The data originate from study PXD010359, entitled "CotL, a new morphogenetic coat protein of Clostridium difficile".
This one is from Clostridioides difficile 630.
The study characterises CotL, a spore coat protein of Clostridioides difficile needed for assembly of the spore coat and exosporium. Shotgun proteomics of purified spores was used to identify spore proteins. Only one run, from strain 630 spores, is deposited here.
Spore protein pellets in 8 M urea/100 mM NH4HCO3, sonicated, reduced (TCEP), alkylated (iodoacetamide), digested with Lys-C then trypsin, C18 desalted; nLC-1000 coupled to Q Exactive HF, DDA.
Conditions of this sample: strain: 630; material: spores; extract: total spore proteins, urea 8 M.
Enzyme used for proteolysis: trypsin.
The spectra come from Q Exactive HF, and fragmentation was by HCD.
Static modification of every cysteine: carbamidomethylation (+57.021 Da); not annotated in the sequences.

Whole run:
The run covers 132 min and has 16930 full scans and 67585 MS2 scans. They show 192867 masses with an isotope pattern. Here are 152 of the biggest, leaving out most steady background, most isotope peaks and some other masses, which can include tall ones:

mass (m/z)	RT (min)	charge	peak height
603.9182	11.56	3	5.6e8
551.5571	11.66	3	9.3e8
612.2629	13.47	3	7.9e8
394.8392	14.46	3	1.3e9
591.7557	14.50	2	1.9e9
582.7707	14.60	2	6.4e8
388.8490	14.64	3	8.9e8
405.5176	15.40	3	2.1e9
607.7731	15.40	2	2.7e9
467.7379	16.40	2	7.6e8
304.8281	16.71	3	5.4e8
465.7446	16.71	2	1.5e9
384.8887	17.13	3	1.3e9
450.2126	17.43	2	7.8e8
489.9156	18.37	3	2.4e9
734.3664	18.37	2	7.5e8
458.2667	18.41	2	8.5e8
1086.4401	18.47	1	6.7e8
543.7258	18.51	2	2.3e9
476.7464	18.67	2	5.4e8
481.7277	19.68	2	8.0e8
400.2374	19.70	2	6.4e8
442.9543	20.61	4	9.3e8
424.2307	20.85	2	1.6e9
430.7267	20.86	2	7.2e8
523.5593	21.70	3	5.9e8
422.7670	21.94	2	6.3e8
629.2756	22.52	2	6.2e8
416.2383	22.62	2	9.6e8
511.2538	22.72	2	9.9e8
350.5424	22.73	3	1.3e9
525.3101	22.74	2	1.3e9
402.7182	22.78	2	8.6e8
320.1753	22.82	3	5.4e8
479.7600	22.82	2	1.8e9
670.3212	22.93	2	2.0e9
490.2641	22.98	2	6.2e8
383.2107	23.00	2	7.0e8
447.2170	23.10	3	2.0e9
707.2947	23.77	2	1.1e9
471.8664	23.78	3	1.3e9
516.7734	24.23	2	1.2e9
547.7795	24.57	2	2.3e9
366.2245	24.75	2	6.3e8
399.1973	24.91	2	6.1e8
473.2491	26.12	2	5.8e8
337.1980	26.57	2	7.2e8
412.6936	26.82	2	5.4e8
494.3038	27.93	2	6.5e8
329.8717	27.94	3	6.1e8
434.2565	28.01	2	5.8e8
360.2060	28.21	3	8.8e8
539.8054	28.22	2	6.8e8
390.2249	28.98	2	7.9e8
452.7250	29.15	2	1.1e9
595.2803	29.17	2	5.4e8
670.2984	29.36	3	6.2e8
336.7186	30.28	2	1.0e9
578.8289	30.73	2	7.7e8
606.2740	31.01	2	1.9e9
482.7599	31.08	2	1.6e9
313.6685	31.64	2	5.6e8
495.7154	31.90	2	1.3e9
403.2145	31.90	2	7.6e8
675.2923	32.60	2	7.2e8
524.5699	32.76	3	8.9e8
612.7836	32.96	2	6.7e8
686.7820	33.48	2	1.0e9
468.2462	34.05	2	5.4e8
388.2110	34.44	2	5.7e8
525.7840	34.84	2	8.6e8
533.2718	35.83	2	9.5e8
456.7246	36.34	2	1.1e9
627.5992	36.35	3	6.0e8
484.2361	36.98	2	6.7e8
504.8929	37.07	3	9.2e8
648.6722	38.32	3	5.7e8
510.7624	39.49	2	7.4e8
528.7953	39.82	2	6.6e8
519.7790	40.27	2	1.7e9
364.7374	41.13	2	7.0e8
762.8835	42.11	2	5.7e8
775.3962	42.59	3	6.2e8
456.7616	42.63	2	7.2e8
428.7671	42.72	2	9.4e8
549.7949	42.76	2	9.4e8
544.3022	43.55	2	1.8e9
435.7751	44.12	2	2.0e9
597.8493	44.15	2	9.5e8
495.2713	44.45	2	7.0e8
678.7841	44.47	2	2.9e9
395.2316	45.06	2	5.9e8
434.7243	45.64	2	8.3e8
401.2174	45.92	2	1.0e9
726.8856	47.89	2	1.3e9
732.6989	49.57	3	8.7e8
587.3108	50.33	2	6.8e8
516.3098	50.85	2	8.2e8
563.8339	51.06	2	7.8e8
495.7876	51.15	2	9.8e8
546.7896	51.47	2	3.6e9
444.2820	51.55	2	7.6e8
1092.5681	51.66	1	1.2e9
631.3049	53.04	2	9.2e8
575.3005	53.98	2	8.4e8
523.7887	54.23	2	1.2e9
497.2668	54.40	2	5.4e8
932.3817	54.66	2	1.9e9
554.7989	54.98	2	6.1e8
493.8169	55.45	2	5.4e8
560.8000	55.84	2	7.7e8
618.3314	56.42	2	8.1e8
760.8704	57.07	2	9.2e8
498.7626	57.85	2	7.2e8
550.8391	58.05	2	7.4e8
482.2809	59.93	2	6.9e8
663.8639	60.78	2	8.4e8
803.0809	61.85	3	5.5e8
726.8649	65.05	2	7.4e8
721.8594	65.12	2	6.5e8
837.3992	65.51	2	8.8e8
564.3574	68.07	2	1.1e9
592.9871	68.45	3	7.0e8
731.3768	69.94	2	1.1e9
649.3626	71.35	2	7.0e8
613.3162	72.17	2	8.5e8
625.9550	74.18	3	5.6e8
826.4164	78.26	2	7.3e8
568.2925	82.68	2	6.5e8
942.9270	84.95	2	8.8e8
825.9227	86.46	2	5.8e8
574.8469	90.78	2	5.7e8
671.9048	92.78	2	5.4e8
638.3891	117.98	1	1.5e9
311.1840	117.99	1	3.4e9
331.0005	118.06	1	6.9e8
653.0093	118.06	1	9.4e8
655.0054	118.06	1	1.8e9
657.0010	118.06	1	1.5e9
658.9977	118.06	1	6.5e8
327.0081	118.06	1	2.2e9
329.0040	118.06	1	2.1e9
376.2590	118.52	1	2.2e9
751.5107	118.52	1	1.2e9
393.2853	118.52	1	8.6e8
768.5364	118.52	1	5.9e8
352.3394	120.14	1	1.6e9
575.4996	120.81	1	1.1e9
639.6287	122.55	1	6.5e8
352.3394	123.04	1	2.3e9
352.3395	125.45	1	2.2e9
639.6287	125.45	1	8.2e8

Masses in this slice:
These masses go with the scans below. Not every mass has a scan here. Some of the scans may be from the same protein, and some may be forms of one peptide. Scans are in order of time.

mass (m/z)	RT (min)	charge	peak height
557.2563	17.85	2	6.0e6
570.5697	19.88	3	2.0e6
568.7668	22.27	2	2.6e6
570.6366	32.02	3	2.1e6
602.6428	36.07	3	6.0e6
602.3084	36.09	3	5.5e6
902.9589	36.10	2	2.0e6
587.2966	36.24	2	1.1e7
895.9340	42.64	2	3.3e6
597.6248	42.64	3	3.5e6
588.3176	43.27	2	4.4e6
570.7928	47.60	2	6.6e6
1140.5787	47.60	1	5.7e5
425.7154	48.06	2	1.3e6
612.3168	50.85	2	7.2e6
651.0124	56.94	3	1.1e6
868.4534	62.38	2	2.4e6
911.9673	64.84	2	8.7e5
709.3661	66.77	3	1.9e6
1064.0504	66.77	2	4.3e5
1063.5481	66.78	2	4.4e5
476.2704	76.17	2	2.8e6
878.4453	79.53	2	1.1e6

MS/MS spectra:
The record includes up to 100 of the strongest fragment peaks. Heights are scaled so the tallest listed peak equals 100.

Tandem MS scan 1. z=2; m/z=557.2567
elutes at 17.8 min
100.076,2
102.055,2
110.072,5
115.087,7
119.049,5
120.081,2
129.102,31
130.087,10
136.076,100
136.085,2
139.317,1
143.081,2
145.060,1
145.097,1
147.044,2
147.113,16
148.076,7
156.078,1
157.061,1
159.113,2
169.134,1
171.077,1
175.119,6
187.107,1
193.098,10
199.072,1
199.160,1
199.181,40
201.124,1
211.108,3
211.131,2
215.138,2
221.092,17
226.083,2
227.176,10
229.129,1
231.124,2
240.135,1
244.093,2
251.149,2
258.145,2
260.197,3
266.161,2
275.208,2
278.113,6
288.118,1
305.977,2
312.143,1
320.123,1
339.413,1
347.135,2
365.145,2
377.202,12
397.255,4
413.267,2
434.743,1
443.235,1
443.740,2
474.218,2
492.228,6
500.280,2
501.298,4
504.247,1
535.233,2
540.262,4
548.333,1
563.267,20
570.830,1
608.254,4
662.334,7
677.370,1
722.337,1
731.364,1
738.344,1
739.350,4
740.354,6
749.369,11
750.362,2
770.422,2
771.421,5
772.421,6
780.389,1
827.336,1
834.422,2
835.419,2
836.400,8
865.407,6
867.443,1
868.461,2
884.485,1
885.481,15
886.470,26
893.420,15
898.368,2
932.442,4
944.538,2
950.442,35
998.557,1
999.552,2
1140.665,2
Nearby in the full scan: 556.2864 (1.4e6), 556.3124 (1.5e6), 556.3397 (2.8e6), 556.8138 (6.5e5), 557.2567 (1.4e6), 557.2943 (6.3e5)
Proposed peptide: YGGSSVADTEK
Assignment confidence: near certain, 99%
From: Aspartokinase (lysC, Q188C0)
Ions assigned: imm(Y) 136.08, y10 950.44, y1-H2O 129.10, y5 563.27, b2 221.09, y1 147.11, y9 893.42, y3 377.20, y7 749.37, y1-NH3 130.09, a2 193.10, y8 836.40, y6 662.33, b3 278.11, y4 492.23, y4-H2O 474.22, y2-H2O 258.15, imm(E) 102.06, b4-H2O 347.14, int(SV-CO) 159.11, b4 365.15, int(SV) 187.11, int(GS) 145.06, y7-H2O 731.36, int(ADT) 288.12

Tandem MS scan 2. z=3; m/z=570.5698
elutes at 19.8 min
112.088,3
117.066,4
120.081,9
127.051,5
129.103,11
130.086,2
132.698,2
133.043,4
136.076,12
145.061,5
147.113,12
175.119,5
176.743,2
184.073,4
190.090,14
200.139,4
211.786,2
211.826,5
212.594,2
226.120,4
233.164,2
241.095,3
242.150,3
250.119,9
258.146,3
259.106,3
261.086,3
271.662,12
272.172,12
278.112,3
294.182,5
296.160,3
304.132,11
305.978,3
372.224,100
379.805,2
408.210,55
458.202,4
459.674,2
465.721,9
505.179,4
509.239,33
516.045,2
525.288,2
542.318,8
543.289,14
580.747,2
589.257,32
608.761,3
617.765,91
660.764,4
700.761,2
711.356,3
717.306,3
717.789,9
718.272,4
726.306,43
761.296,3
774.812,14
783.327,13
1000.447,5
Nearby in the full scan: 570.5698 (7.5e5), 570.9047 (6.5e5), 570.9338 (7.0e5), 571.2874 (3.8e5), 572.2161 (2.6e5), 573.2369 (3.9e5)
Proposed peptide: no peptide assigned

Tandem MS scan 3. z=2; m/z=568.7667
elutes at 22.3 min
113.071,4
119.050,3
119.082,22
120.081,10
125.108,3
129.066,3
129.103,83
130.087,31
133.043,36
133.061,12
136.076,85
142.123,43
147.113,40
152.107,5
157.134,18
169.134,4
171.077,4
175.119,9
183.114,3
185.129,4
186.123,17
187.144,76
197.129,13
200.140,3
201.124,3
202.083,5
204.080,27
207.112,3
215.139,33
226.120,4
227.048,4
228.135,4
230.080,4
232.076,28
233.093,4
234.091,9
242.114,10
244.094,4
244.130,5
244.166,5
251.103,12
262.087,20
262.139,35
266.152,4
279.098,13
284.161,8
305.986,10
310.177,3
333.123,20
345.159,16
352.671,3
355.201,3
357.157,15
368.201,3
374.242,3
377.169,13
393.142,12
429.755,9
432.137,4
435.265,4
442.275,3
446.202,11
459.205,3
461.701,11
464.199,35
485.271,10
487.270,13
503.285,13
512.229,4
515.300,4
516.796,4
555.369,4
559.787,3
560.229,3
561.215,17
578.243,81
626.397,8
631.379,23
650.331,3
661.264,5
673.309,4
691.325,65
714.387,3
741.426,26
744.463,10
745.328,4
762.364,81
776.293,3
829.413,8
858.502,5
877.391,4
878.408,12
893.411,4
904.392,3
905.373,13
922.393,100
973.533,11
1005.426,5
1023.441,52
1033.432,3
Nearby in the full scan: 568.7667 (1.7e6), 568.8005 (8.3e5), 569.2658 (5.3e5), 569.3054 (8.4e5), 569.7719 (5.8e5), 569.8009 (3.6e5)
Proposed peptide: ITCAINSDDK
Assignment confidence: near certain, 99%
From: Aspartokinase (lysC, Q188C0)
Ions assigned: y8 922.39, y1-H2O 129.10, y7 762.36, y5 578.24, a2 187.14, y6 691.33, y9 1023.44, y1 147.11, imm(C(cam)) 133.04, y2 262.14, y4 464.20, b2 215.14, y1-NH3 130.09, int(CA) 232.08, int(CA-CO) 204.08, int(TCA) 333.12, int(TC) 262.09, int(AI-CO) 157.13, y5-NH3 561.22, int(CAI) 345.16, b3-H2O 357.16, b2-H2O 197.13, y8-NH3 905.37, y3 377.17, b4 446.20, y8 2+ 461.70, int(TC-CO) 234.09, int(NS) 202.08, y9-H2O 1005.43, y2-H2O 244.13, int(NSDD) 432.14, int(IN) 228.14, int(AI) 185.13, y9 2+ 512.23, y6-H2O 673.31, int(IN-CO) 200.14, int(CAIN) 459.21, y8-H2O 904.39, y5-H2O 560.23

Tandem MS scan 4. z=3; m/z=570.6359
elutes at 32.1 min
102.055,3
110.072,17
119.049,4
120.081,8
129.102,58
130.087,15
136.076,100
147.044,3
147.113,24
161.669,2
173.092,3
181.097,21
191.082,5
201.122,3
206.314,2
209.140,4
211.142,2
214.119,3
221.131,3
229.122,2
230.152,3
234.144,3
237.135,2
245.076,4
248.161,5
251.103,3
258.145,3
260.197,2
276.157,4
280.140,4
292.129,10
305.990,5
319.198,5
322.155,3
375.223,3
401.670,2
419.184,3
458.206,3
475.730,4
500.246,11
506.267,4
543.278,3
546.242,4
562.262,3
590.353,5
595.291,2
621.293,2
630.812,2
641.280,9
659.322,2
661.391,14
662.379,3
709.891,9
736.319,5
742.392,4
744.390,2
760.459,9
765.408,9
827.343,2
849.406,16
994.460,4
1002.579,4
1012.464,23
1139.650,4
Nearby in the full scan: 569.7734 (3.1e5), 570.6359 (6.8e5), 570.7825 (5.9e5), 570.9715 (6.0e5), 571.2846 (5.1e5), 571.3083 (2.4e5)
Proposed peptide: YQAAHHELVASAIATK
Assignment confidence: near certain, 99%
From: 6-phospho-beta-glucosidase, bglA5 (bglA5, Q184W2)
Ions assigned: imm(Y) 136.08, y1-H2O 129.10, y1 147.11, imm(H) 110.07, y1-NH3 130.09, y7 661.39, b2 292.13, y15-NH3 2+ 765.41, y8 760.46, y14 2+ 709.89, y6 590.35, y2 248.16, y3 319.20, y10 1002.58, b8 2+ 475.73, int(AAH) 280.14, y11 1139.65, b7 2+ 419.18, int(VAS) 258.15, imm(E) 102.06, y2-H2O 230.15, int(AT) 173.09, b11-H2O 2+ 595.29, b12-H2O 2+ 630.81
Apparently also in the isolation window: KYIDDMVEK, charge 2, m/z 570.78; its peaks: y2 276.16, y3 375.22, y4 506.27, y5 621.29, y6 736.32, y7 849.41, b8 994.46, y8 1012.46

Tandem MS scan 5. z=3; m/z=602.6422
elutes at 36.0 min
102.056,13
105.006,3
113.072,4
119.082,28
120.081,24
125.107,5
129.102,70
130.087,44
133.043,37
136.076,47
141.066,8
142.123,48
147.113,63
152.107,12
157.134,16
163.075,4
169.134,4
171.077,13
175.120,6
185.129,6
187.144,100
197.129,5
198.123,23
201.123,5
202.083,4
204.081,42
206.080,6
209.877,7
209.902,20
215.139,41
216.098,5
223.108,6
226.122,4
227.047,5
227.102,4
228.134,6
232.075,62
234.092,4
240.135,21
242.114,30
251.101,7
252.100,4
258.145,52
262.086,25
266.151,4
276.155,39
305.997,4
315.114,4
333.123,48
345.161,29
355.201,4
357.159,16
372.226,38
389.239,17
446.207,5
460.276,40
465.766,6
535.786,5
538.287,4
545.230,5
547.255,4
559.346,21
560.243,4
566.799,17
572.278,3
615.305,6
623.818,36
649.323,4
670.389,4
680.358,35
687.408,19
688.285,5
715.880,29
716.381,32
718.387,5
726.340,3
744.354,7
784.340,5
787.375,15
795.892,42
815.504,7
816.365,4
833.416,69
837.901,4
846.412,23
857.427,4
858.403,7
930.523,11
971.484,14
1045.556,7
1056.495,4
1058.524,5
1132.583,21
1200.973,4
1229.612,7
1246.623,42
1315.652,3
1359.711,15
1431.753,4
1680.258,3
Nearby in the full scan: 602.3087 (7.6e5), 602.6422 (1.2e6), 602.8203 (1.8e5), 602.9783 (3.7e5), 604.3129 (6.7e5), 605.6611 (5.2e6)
Proposed peptide: ITCAINSDDKQVAIEK as its M+1 isotope
Assignment confidence: near certain, 99%
From: Aspartokinase (lysC, Q188C0)
Ions assigned: a2 187.14, y1-H2O 129.10, y1 147.11, int(CA) 232.08, y2-H2O 258.15, int(TCA) 333.12, y1-NH3 130.09, y11 1246.62, int(CA-CO) 204.08, y14 2+ 795.89, b2 215.14, y4 460.28, y2 276.16, imm(C(cam)) 133.04, y11 2+ 623.82, y12 2+ 680.36, y13 2+ 13C 716.38, int(CAI) 345.16, y13 2+ 715.88, int(TC) 262.09, y15 2+ 846.41, y10 1132.58, y5 559.35, y6 687.41, y3 389.24, y10 2+ 566.80, int(AI-CO) 157.13, b3-H2O 357.16, y14-NH3 2+ 787.38, y12 1359.71, imm(E) 102.06, y8 930.52, y9 1045.56, y11-NH3 1229.61, y7 815.50, y8 2+ 465.77, int(IN) 228.13, int(AI) 185.13, y11-NH3 2+ 615.31, b4 446.21, b2-H2O 197.13, int(TC-CO) 234.09, int(TCA-H2O) 315.11, y15-NH3 2+ 837.90, int(NS) 202.08

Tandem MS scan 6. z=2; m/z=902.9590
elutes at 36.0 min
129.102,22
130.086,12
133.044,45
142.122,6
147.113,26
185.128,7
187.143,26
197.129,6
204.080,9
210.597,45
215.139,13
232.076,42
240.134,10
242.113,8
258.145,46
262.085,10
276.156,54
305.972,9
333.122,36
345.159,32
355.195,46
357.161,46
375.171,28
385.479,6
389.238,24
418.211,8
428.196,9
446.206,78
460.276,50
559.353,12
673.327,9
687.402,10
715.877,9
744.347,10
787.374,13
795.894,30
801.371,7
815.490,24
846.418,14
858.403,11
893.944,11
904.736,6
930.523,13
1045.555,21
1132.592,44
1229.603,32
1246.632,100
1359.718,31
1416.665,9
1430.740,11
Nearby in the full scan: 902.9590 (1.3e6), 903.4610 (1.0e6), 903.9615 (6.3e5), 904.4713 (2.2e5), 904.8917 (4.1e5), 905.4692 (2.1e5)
Compared with scan 3, this peptide measures about 668.38 Da heavier. The peaks in common include scan 3's b2, b4 and y1. Moved by the same mass: that scan's y2 to 930.52 (y8 here), y3 to 1045.56 (y9 here), y4 to 1132.59 (y10 here), y5 to 1246.63 (y11 here), y6 to 1359.72 (y12 here).
Proposed peptide: ITCAINSDDKQVAIEK
Assignment confidence: near certain, 99%
From: Aspartokinase (lysC, Q188C0)
Ions assigned: y11 1246.63, b4 446.21, y2 276.16, y4 460.28, b3-H2O 357.16, y2-H2O 258.15, imm(C(cam)) 133.04, y10 1132.59, int(CA) 232.08, int(TCA) 333.12, int(CAI) 345.16, y11-NH3 1229.60, y12 1359.72, y14 2+ 795.89, b3 375.17, a2 187.14, y1 147.11, y7 815.49, y3 389.24, y1-H2O 129.10, y9 1045.56, y15 2+ 846.42, y8 930.52, b2 215.14, y14-NH3 2+ 787.37, y1-NH3 130.09, y5 559.35, y13 1430.74, precursor-H2O 2+ 893.94, int(TC) 262.09, y6 687.40, b6 673.33, int(CA-CO) 204.08, y13 2+ 715.88, b4-H2O 428.20, b13 1416.67, a4 418.21, int(AI) 185.13, b2-H2O 197.13

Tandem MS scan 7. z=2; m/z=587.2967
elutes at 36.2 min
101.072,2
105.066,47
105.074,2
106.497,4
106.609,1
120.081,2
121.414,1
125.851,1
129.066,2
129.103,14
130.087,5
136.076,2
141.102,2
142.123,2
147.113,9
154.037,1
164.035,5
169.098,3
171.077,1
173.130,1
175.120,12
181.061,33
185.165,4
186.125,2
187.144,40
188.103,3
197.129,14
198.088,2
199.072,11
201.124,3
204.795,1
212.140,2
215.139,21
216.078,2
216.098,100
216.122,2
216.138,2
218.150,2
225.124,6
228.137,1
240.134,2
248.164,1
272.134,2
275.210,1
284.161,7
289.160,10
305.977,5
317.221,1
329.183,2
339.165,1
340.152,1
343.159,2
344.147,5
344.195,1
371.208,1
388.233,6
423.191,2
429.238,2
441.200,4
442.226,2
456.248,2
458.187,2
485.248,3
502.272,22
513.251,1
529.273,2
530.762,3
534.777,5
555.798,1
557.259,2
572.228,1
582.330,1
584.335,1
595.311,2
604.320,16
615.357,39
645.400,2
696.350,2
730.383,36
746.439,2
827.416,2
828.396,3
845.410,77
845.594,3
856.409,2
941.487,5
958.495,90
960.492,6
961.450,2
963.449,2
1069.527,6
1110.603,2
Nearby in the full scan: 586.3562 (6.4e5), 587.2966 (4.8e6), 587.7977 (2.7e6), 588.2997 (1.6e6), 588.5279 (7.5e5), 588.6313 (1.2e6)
Proposed peptide: SQIDDINVNR
Assignment confidence: near certain, 99%
From: Aspartokinase (lysC, Q188C0)
Ions assigned: b2 216.10, y8 958.50, y7 845.41, y5 615.36, y6 730.38, y4 502.27, y1 175.12, b2-NH3 199.07, y2 289.16, y3 388.23, y9-NH3 1069.53, int(IDD) 344.15, y9-H2O 2+ 534.78, y4-NH3 485.25, a2 188.10, y7-NH3 828.40, b3 329.18, int(DDIN) 458.19, y2-NH3 272.13, imm(Q) 101.07, b2-H2O 198.09, int(DIN) 343.16, int(DINV) 442.23, int(IN) 228.14, y3-NH3 371.21

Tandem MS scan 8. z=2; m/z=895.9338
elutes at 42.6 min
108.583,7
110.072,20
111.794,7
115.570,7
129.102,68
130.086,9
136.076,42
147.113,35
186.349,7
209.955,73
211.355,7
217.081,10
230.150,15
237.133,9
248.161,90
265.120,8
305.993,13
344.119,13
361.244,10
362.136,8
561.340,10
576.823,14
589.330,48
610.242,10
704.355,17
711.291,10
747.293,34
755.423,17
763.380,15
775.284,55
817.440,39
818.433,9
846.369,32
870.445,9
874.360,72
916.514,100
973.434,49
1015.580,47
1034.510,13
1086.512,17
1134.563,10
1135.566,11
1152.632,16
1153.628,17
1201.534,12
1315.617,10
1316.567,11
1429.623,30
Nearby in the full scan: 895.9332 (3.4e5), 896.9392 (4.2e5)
Proposed peptide: YTDEEHVVIDNNITK as its M+1 isotope
Assignment confidence: near certain, 99%
From: Aspartokinase (lysC, Q188C0)
Ions assigned: y8 916.51, y2 248.16, b7 874.36, y1-H2O 129.10, b6 775.28, b8 973.43, y5 589.33, y9 1015.58, imm(Y) 136.08, y7 817.44, y1 147.11, a6 747.29, b12 1429.62, imm(H) 110.07, b9 1086.51, y6 704.36, y10 13C 1153.63, y10 1152.63, y2-H2O 230.15, y13 2+ 763.38, y10 2+ 576.82, int(DNN) 344.12, b10 1201.53, y3 361.24, int(TD) 217.08, int(HV) 237.13, y1-NH3 130.09, b2 265.12, b3-H2O 362.14

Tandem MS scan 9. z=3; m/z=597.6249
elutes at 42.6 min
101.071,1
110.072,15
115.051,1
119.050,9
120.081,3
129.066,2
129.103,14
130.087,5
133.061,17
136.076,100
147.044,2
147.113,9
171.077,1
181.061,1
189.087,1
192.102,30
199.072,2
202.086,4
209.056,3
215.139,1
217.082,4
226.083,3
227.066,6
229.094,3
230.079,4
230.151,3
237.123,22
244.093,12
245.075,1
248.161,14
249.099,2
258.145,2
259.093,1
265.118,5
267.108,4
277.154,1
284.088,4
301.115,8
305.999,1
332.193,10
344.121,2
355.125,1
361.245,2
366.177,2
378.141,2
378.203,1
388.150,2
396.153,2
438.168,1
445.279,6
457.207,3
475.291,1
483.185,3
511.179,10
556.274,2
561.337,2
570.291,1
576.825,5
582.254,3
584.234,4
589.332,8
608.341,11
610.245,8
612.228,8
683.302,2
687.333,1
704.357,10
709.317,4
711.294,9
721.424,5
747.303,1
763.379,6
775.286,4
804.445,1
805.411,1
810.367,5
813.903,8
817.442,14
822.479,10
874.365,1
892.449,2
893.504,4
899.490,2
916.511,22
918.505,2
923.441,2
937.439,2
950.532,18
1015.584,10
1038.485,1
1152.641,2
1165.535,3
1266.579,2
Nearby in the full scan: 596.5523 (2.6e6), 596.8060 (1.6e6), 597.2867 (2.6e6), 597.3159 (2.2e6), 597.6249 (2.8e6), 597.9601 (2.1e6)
Proposed peptide: YTDEEHVVIDNNITK as its M+1 isotope
Assignment confidence: near certain, 99%
From: Aspartokinase (lysC, Q188C0)
Ions assigned: imm(Y) 136.08, y8 916.51, a2 237.12, imm(H) 110.07, y1-H2O 129.10, y7 817.44, y2 248.16, y6 704.36, int(DEEH) 511.18, y9 1015.58, y1 147.11, y5 589.33, y14 2+ 813.90, int(DE-H2O) 227.07, y13 2+ 763.38, y1-NH3 130.09, b2 265.12, y10 2+ 576.83, b6 775.29, int(EH) 267.11, int(DN) 230.08, int(TD) 217.08, int(IDNN) 457.21, y2-H2O 230.15, int(NN) 229.09, y3 361.25, int(DNN) 344.12, int(EH-H2O) 249.10, y10 1152.64, int(EEH-H2O) 378.14, b6 2+ 388.15, int(EHV) 366.18, int(EEH) 396.15, y8-NH3 899.49, int(TD-H2O) 199.07, int(DE) 245.08, int(TD-CO) 189.09, y4 475.29, int(IT) 215.14, b7 874.37, y6-NH3 687.33, int(EE) 259.09

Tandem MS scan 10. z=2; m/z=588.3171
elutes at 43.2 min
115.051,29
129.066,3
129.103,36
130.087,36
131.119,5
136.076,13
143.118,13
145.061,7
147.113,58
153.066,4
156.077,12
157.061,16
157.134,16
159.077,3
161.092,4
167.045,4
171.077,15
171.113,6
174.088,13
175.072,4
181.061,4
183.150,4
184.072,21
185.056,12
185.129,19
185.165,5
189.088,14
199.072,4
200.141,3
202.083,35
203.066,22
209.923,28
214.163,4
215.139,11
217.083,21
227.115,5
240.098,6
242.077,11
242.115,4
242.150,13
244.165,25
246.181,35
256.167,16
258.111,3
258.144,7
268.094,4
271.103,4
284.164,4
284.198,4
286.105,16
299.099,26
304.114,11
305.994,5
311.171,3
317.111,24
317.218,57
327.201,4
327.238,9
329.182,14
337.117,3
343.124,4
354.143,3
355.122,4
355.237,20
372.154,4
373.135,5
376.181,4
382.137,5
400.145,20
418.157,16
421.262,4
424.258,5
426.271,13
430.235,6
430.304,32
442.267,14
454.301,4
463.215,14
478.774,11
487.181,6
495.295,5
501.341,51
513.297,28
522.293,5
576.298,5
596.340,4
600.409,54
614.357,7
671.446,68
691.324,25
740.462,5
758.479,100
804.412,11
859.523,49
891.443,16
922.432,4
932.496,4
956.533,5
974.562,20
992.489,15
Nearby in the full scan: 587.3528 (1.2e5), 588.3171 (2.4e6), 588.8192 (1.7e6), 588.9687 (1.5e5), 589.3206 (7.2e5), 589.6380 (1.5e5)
Proposed peptide: GGSDTSAVALAVK
Assignment confidence: near certain, 99%
From: Aspartokinase (lysC, Q188C0)
Ions assigned: y8 758.48, y7 671.45, y1 147.11, y3 317.22, y6 600.41, y5 501.34, y9 859.52, y1-NH3 130.09, y1-H2O 129.10, b3 202.08, y2 246.18, y4 430.30, b2 115.05, b4-H2O 299.10, b4 317.11, int(SD) 203.07, int(DT) 217.08, b3-H2O 184.07, b5-H2O 400.15, int(AVAL) 355.24, y10 974.56, int(AL) 185.13, int(AL-CO) 157.13, b5 418.16, int(ALA) 256.17, int(SDT-H2O) 286.11, int(TS-H2O) 171.08, int(SAVA) 329.18, int(TS) 189.09, int(AVA) 242.15, int(AV-CO) 143.12, a3 174.09, int(SD-H2O) 185.06, y10-H2O 2+ 478.77, int(SDT) 304.11, int(SAV) 258.14, int(GS) 145.06, int(AV) 171.11, b6-H2O 487.18, y11-H2O 2+ 522.29, y8-H2O 740.46, y9-H2O 2+ 421.26, int(VAL) 284.20, int(TS-CO) 161.09, int(DT-H2O) 199.07, int(SD-CO) 175.07, int(SA) 159.08

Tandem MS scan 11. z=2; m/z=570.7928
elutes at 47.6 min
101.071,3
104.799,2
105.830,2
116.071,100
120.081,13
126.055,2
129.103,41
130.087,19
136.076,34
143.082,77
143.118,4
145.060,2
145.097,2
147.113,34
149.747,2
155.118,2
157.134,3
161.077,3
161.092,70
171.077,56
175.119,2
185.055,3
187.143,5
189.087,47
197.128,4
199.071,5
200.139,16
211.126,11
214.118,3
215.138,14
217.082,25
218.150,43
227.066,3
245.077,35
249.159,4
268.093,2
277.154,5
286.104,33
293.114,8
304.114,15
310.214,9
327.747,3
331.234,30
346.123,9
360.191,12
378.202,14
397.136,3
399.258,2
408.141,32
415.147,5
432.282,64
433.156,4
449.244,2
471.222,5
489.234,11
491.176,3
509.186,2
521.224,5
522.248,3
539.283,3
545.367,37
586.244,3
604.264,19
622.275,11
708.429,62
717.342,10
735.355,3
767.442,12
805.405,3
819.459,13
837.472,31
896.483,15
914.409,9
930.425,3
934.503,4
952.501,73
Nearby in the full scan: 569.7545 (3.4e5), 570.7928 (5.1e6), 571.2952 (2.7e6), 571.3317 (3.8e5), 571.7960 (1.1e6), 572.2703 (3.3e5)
Proposed peptide: STDEYITLAK
Assignment confidence: near certain, 99%
From: Aspartokinase (lysC, Q188C0)
Ions assigned: y8 952.50, a2 161.09, y4 432.28, y6 708.43, b2-H2O 171.08, b2 189.09, y2 218.15, y1-H2O 129.10, y5 545.37, int(DE) 245.08, y1 147.11, imm(Y) 136.08, b3-H2O 286.10, int(DEY) 408.14, y7 837.47, y3 331.23, int(TD) 217.08, y1-NH3 130.09, y2-H2O 200.14, b3 304.11, int(YIT) 378.20, int(IT) 215.14, y7-H2O 819.46, int(YIT-H2O) 360.19, int(TDE) 346.12, int(EY) 293.11, int(TD-H2O) 199.07, b4-H2O 415.15, int(YI) 277.15, int(IT-CO) 187.14, int(DEYI) 521.22, int(IT-H2O) 197.13, b4 433.16, int(YI-CO) 249.16, int(DE-H2O) 227.07, int(ITLA) 399.26, int(TDEY) 509.19

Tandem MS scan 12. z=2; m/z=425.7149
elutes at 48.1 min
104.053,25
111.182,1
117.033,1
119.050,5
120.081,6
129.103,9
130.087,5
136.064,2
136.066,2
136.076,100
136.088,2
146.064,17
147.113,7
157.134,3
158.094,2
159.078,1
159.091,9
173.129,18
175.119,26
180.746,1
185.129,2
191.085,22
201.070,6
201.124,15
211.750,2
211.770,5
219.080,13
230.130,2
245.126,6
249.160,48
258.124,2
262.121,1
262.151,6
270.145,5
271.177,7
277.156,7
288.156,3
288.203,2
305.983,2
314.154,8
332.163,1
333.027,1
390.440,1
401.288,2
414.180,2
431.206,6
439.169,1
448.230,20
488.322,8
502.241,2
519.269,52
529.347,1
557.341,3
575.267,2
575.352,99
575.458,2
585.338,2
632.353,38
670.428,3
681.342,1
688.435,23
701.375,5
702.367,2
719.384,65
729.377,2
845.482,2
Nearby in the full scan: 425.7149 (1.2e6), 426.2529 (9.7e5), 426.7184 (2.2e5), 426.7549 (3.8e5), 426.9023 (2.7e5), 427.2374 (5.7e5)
Proposed peptide: MSIAWSR
Assignment confidence: near certain, 99%
From: 6-phospho-beta-glucosidase, bglA5 (bglA5, Q184W2)
Ions assigned: y6 719.38, y4 519.27, y5 632.35, y1 175.12, imm(M) 104.05, a2 191.09, y3 448.23, int(SI-CO) 173.13, int(SI) 201.12, b2 219.08, imm(W) 159.09, b3-H2O 314.15, y2-NH3 245.13, y3-NH3 431.21, y2 262.15, b2-H2O 201.07, y6-H2O 701.38, int(IA-CO) 157.13, y4-NH3 502.24, int(AW) 258.12, y1-NH3 158.09, int(IA) 185.13, int(AW-CO) 230.13, b3 332.16
Apparently also in the isolation window: YLSSIIR, charge 2, m/z 426.25; its peaks: b2 277.16, y2 288.20, y3 401.29, y4 488.32, y5 575.35, y6 688.44

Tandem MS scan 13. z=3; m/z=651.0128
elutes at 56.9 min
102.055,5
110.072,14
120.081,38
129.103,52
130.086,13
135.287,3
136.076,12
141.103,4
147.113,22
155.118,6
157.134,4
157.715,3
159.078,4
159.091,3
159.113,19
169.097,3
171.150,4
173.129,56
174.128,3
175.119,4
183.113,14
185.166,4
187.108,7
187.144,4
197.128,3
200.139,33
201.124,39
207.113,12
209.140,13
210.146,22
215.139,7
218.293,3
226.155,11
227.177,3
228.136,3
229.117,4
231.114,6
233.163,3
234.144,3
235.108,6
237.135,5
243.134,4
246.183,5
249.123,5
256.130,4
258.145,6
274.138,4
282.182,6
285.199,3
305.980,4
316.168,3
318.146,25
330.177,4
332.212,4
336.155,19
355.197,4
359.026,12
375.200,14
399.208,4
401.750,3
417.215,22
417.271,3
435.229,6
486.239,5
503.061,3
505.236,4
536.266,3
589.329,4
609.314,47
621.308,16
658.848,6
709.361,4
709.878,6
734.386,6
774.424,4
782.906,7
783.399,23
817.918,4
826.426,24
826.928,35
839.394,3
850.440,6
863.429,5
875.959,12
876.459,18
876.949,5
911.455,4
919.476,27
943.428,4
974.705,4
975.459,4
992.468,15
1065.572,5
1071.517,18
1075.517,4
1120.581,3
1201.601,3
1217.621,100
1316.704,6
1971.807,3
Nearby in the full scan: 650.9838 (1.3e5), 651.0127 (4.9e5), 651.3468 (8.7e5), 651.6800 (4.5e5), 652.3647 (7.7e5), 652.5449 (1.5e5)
Proposed peptide: ISVSFTVPKEELGECKK
Assignment confidence: near certain, 99%
From: Aspartokinase (lysC, Q188C0)
Ions assigned: b11 1217.62, a2 173.13, y1-H2O 129.10, b11 2+ 609.31, b2 201.12, imm(F) 120.08, y14 2+ 13C 826.93, y16 2+ 919.48, int(SFT-H2O) 318.15, y14 2+ 826.43, y1 147.11, int(SFT) 336.16, int(SV-CO) 159.11, y15 2+ 13C 876.46, y5 621.31, y8 992.47, b2-H2O 183.11, y1-NH3 130.09, y15 2+ 875.96, int(SF-CO) 207.11, int(PK) 226.16, int(EL-CO) 215.14, y13 2+ 782.91, int(SV) 187.11, y11 2+ 658.85, int(SF) 235.11, int(KE) 258.15, b3-H2O 282.18, y11 1316.70, y6 734.39, int(FT-H2O) 231.11, int(FT) 249.12, y7 863.43, imm(E) 102.06, int(EL) 243.13, y14-NH3 2+ 817.92, int(SVS-H2O) 256.13, y8-NH3 975.46, int(SVS) 274.14, y12 2+ 709.36, int(PKE) 355.20, int(SV-H2O) 169.10, int(VP) 197.13, y9 1120.58

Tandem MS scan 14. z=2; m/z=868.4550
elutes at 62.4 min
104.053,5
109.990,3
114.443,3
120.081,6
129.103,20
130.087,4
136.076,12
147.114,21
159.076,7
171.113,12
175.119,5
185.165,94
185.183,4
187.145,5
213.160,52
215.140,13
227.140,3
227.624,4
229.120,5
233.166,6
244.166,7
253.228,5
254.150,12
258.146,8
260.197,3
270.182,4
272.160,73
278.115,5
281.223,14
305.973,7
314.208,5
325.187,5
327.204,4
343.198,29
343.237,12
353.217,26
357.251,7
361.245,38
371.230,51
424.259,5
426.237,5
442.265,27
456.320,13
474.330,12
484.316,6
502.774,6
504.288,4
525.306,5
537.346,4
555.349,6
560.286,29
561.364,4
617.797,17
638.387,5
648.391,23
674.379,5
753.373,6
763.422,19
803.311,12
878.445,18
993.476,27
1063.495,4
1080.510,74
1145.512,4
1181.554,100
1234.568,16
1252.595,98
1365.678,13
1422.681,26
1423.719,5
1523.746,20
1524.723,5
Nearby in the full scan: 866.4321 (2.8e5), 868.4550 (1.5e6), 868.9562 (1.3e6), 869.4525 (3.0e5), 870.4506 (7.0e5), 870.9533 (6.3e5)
Proposed peptide: VITGLATSDDDSSITIK
Assignment confidence: near certain, 99%
From: Aspartokinase (lysC, Q188C0)
Ions assigned: y11 1181.55, y12 1252.60, a2 185.17, y10 1080.51, int(ITG) 272.16, b2 213.16, b4 371.23, y3 361.25, int(TGLA) 343.20, y9 993.48, b4-H2O 353.22, y6 648.39, y1 147.11, y15 1523.75, y1-H2O 129.10, y7 763.42, y8 878.45, y12-H2O 2+ 617.80, y13 1365.68, int(IT) 215.14, y4-H2O 456.32, y4 474.33, int(ITG-H2O) 254.15, y3-H2O 343.24, int(GL) 171.11, int(TG) 159.08, b6 555.35, b5 484.32, y15-H2O 2+ 753.37, b3 314.21, b7-H2O 638.39, int(IT-CO) 187.15, y1-NH3 130.09, y5 561.36, b6-H2O 537.35, y2 260.20

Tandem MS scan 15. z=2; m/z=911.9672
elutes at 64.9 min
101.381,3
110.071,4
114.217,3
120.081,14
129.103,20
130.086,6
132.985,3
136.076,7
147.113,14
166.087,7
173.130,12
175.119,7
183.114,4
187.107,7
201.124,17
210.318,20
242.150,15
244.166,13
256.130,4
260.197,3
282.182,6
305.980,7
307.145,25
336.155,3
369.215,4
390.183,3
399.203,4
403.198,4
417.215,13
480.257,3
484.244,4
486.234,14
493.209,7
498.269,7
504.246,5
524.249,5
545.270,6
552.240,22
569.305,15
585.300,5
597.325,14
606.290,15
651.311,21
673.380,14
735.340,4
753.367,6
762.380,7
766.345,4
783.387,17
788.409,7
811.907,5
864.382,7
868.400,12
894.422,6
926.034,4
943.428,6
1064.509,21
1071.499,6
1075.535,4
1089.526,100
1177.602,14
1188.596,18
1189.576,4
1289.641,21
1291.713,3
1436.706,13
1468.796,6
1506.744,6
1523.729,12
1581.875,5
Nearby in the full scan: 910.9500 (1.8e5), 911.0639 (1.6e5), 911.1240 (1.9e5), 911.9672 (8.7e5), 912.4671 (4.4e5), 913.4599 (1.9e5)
Against scan 13, this peptide measures about 128.10 Da lighter. Recurring here: that scan's b2 and y1. Shifted by that mass: that scan's y5 to 493.21 (y4 here), y6 to 606.29 (y5 here), y7 to 735.34 (y6 here), y8 to 864.38 (y7 here), y11 to 1188.60 (y10 here).
Proposed peptide: ISVSFTVPKEELGECK
Assignment confidence: near certain, 99%
From: Aspartokinase (lysC, Q188C0)
Ions assigned: y9 1089.53, y2 307.15, y11 1289.64, y1-H2O 129.10, y10 1188.60, b2 201.12, y5 606.29, imm(F) 120.08, y1 147.11, int(PKEEL) 597.33, y12 1436.71, y13 1523.73, a2 173.13, y7 864.38, y4 493.21, y13 2+ 762.38, int(SV) 187.11, y9-H2O 1071.50, y13-NH3 1506.74, y1-NH3 130.09, y9 2+ 545.27, y13-H2O 2+ 753.37, b3-H2O 282.18, y14 2+ 811.91, b2-H2O 183.11, b4-H2O 369.22, y6 735.34, int(PKEE) 484.24, int(SFT) 336.16

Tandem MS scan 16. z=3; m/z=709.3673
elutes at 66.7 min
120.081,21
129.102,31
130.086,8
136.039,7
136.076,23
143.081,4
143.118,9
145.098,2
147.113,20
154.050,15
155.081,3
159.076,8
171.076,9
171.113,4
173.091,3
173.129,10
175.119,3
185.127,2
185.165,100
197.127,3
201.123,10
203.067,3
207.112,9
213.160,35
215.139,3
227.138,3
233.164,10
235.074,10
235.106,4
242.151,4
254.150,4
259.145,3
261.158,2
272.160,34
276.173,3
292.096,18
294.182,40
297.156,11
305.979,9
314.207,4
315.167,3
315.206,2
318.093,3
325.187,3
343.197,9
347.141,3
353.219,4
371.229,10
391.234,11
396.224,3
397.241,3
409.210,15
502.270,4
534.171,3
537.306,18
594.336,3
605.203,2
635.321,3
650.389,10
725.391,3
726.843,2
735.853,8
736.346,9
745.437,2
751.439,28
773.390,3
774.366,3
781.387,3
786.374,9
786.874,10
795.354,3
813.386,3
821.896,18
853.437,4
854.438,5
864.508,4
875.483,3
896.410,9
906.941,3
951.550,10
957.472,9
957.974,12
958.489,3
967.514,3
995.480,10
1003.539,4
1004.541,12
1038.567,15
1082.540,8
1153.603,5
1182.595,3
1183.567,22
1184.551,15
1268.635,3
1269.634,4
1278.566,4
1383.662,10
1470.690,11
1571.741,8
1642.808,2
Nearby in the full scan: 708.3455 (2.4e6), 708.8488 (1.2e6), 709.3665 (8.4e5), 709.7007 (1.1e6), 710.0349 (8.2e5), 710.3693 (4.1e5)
Against scan 14, this peptide measures about 390.18 Da heavier. Recurring here: scan 14's b2, b3, b4 and y1. Shifted by that mass: scan 14's y2 to 650.39 (y5 here), y3 to 751.44 (y6 here), y4 to 864.51 (y7 here), y5 to 951.55 (y8 here), y6 to 1038.57 (y9 here).
Proposed peptide: VITGLATSDDDSSITIKDFK
Assignment confidence: near certain, 99%
From: Aspartokinase (lysC, Q188C0)
Ions assigned: a2 185.17, y2 294.18, b2 213.16, int(ITG) 272.16, y1-H2O 129.10, y6 751.44, imm(F) 120.08, y1 147.11, y15 2+ 821.90, y4 537.31, y9 1038.57, y3 409.21, y18 2+ 13C 957.97, y13 1470.69, int(SI-CO) 173.13, y14 2+ 13C 786.87, int(SI) 201.12, b4 371.23, y5 650.39, y8 951.55, y12 1383.66, int(GL-CO) 143.12, y14 2+ 786.37, int(TGLA) 343.20, y18 2+ 957.47, y1-NH3 130.09, int(TG) 159.08, y13 2+ 735.85, y14 1571.74, y10 1153.60, int(GL) 171.11, y7 864.51, int(GLA) 242.15, int(ITG-H2O) 254.15, b4-H2O 353.22, y11 13C 1269.63, b3 314.21, int(SDD) 318.09, int(AT) 173.09, y11 1268.64, y2-H2O 276.17, int(IT) 215.14, y15-NH3 2+ 813.39, y17 2+ 906.94, int(SD) 203.07, int(IT-H2O) 197.13, int(AT-H2O) 155.08, int(AT-CO) 145.10, y13-H2O 2+ 726.84, int(LA) 185.13

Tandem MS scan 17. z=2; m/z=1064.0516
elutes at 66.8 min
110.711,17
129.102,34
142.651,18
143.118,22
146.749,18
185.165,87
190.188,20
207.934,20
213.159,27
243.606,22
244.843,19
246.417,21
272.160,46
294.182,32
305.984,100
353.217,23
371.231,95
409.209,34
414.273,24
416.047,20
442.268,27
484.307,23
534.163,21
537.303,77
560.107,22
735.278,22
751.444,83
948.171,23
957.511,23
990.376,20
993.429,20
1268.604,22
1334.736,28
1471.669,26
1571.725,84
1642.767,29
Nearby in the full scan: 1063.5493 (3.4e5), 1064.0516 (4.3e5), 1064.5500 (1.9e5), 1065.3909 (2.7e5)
Proposed peptide: VITGLATSDDDSSITIKDFK as its M+1 isotope
Assignment confidence: very likely, 90%
From: Aspartokinase (lysC, Q188C0)
Ions assigned: b4 371.23, a2 185.17, y14 1571.73, y6 751.44, y4 537.30, int(ITG) 272.16, y3 409.21, y1-H2O 129.10, y2 294.18, y15 1642.77, b2 213.16, b4-H2O 353.22, b5 484.31

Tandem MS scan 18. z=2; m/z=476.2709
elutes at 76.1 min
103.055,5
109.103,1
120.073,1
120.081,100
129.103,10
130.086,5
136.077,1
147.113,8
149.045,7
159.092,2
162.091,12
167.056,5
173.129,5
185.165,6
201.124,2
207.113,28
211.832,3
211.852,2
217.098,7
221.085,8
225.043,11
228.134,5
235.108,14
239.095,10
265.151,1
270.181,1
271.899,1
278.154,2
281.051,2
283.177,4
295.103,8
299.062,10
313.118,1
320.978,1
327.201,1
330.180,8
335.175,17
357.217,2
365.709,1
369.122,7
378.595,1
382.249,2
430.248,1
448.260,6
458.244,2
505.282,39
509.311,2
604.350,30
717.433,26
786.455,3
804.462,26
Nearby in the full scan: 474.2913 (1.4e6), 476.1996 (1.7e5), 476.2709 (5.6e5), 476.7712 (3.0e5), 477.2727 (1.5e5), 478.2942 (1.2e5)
Proposed peptide: FSLVGLGMK
Assignment confidence: near certain, 99%
From: Aspartokinase (lysC, Q188C0)
Ions assigned: imm(F) 120.08, y5 505.28, y6 604.35, a2 207.11, y7 717.43, y8 804.46, y3 335.18, b2 235.11, y1-H2O 129.10, b3-H2O 330.18, y1 147.11, b2-H2O 217.10, y4 448.26, int(SL-CO) 173.13, int(GLG) 228.13, y1-NH3 130.09, y8-H2O 786.46, y2 278.15, int(SLVG) 357.22, int(SL) 201.12, int(LVG) 270.18, int(VGLG) 327.20, y4-H2O 430.25

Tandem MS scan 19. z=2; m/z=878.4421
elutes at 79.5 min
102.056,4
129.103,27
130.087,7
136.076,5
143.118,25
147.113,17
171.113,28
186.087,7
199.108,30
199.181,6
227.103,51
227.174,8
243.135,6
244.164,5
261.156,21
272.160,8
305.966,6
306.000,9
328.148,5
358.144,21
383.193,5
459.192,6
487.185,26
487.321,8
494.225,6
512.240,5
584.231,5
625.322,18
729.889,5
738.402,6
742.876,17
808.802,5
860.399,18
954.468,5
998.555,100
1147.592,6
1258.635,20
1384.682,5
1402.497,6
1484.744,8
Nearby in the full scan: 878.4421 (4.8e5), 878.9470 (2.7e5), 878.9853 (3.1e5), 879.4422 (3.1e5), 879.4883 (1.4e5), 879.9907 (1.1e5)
Proposed peptide: GITPEMEPGDIELLNK
Assignment confidence: very likely, 90%
From: 6-phospho-beta-glucosidase, bglA5 (bglA5, Q184W2)
Ions assigned: y9 998.56, int(PE) 227.10, int(TP) 199.11, b2 171.11, y1-H2O 129.10, int(PEME) 487.19, a2 143.12, y2 261.16, int(PEM) 358.14, y11 1258.64, int(PGDIEL) 625.32, y13 2+ 742.88, y1 147.11, int(LL) 227.17, b3 272.16, y4 487.32, y13 1484.74, y1-NH3 130.09, int(IE) 243.14, int(LL-CO) 199.18, int(TPEM) 459.19, int(PGDI) 383.19, a3 244.16, imm(E) 102.06

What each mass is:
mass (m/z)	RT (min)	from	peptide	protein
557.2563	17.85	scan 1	YGGSSVADTEK	lysC
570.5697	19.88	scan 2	no label	-
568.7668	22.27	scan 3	ITCAINSDDK	lysC
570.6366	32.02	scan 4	YQAAHHELVASAIATK	bglA5
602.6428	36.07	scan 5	ITCAINSDDKQVAIEK as its M+1 isotope	lysC
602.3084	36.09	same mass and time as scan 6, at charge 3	ITCAINSDDKQVAIEK	lysC
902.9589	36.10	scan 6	ITCAINSDDKQVAIEK	lysC
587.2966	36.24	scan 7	SQIDDINVNR	lysC
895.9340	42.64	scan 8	YTDEEHVVIDNNITK as its M+1 isotope	lysC
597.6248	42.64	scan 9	YTDEEHVVIDNNITK as its M+1 isotope	lysC
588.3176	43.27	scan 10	GGSDTSAVALAVK	lysC
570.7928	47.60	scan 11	STDEYITLAK	lysC
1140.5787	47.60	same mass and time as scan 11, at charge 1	STDEYITLAK	lysC
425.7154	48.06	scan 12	MSIAWSR	bglA5
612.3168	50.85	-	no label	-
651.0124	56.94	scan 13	ISVSFTVPKEELGECKK	lysC
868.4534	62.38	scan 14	VITGLATSDDDSSITIK	lysC
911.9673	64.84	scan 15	ISVSFTVPKEELGECK	lysC
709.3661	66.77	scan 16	VITGLATSDDDSSITIKDFK	lysC
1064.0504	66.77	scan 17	VITGLATSDDDSSITIKDFK as its M+1 isotope	lysC
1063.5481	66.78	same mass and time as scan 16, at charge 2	VITGLATSDDDSSITIKDFK	lysC
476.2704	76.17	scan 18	FSLVGLGMK	lysC
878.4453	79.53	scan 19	GITPEMEPGDIELLNK	bglA5

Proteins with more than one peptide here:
- Scans 1, 3, 5, 6, 7, 8, 9, 10, 11, 13, 14, 15, 16, 17 and 18: 12 peptides of Aspartokinase (lysC, Q188C0). These scans cover residues 8-18, 46-55, 111-120, 151-163, 251-270, 301-317, 322-345 and 375-390 of its 397 residues.
- Scans 4, 12 and 19: 3 peptides of 6-phospho-beta-glucosidase, bglA5 (bglA5, Q184W2). These scans cover residues 91-97, 208-223 and 287-302 of its 477 residues.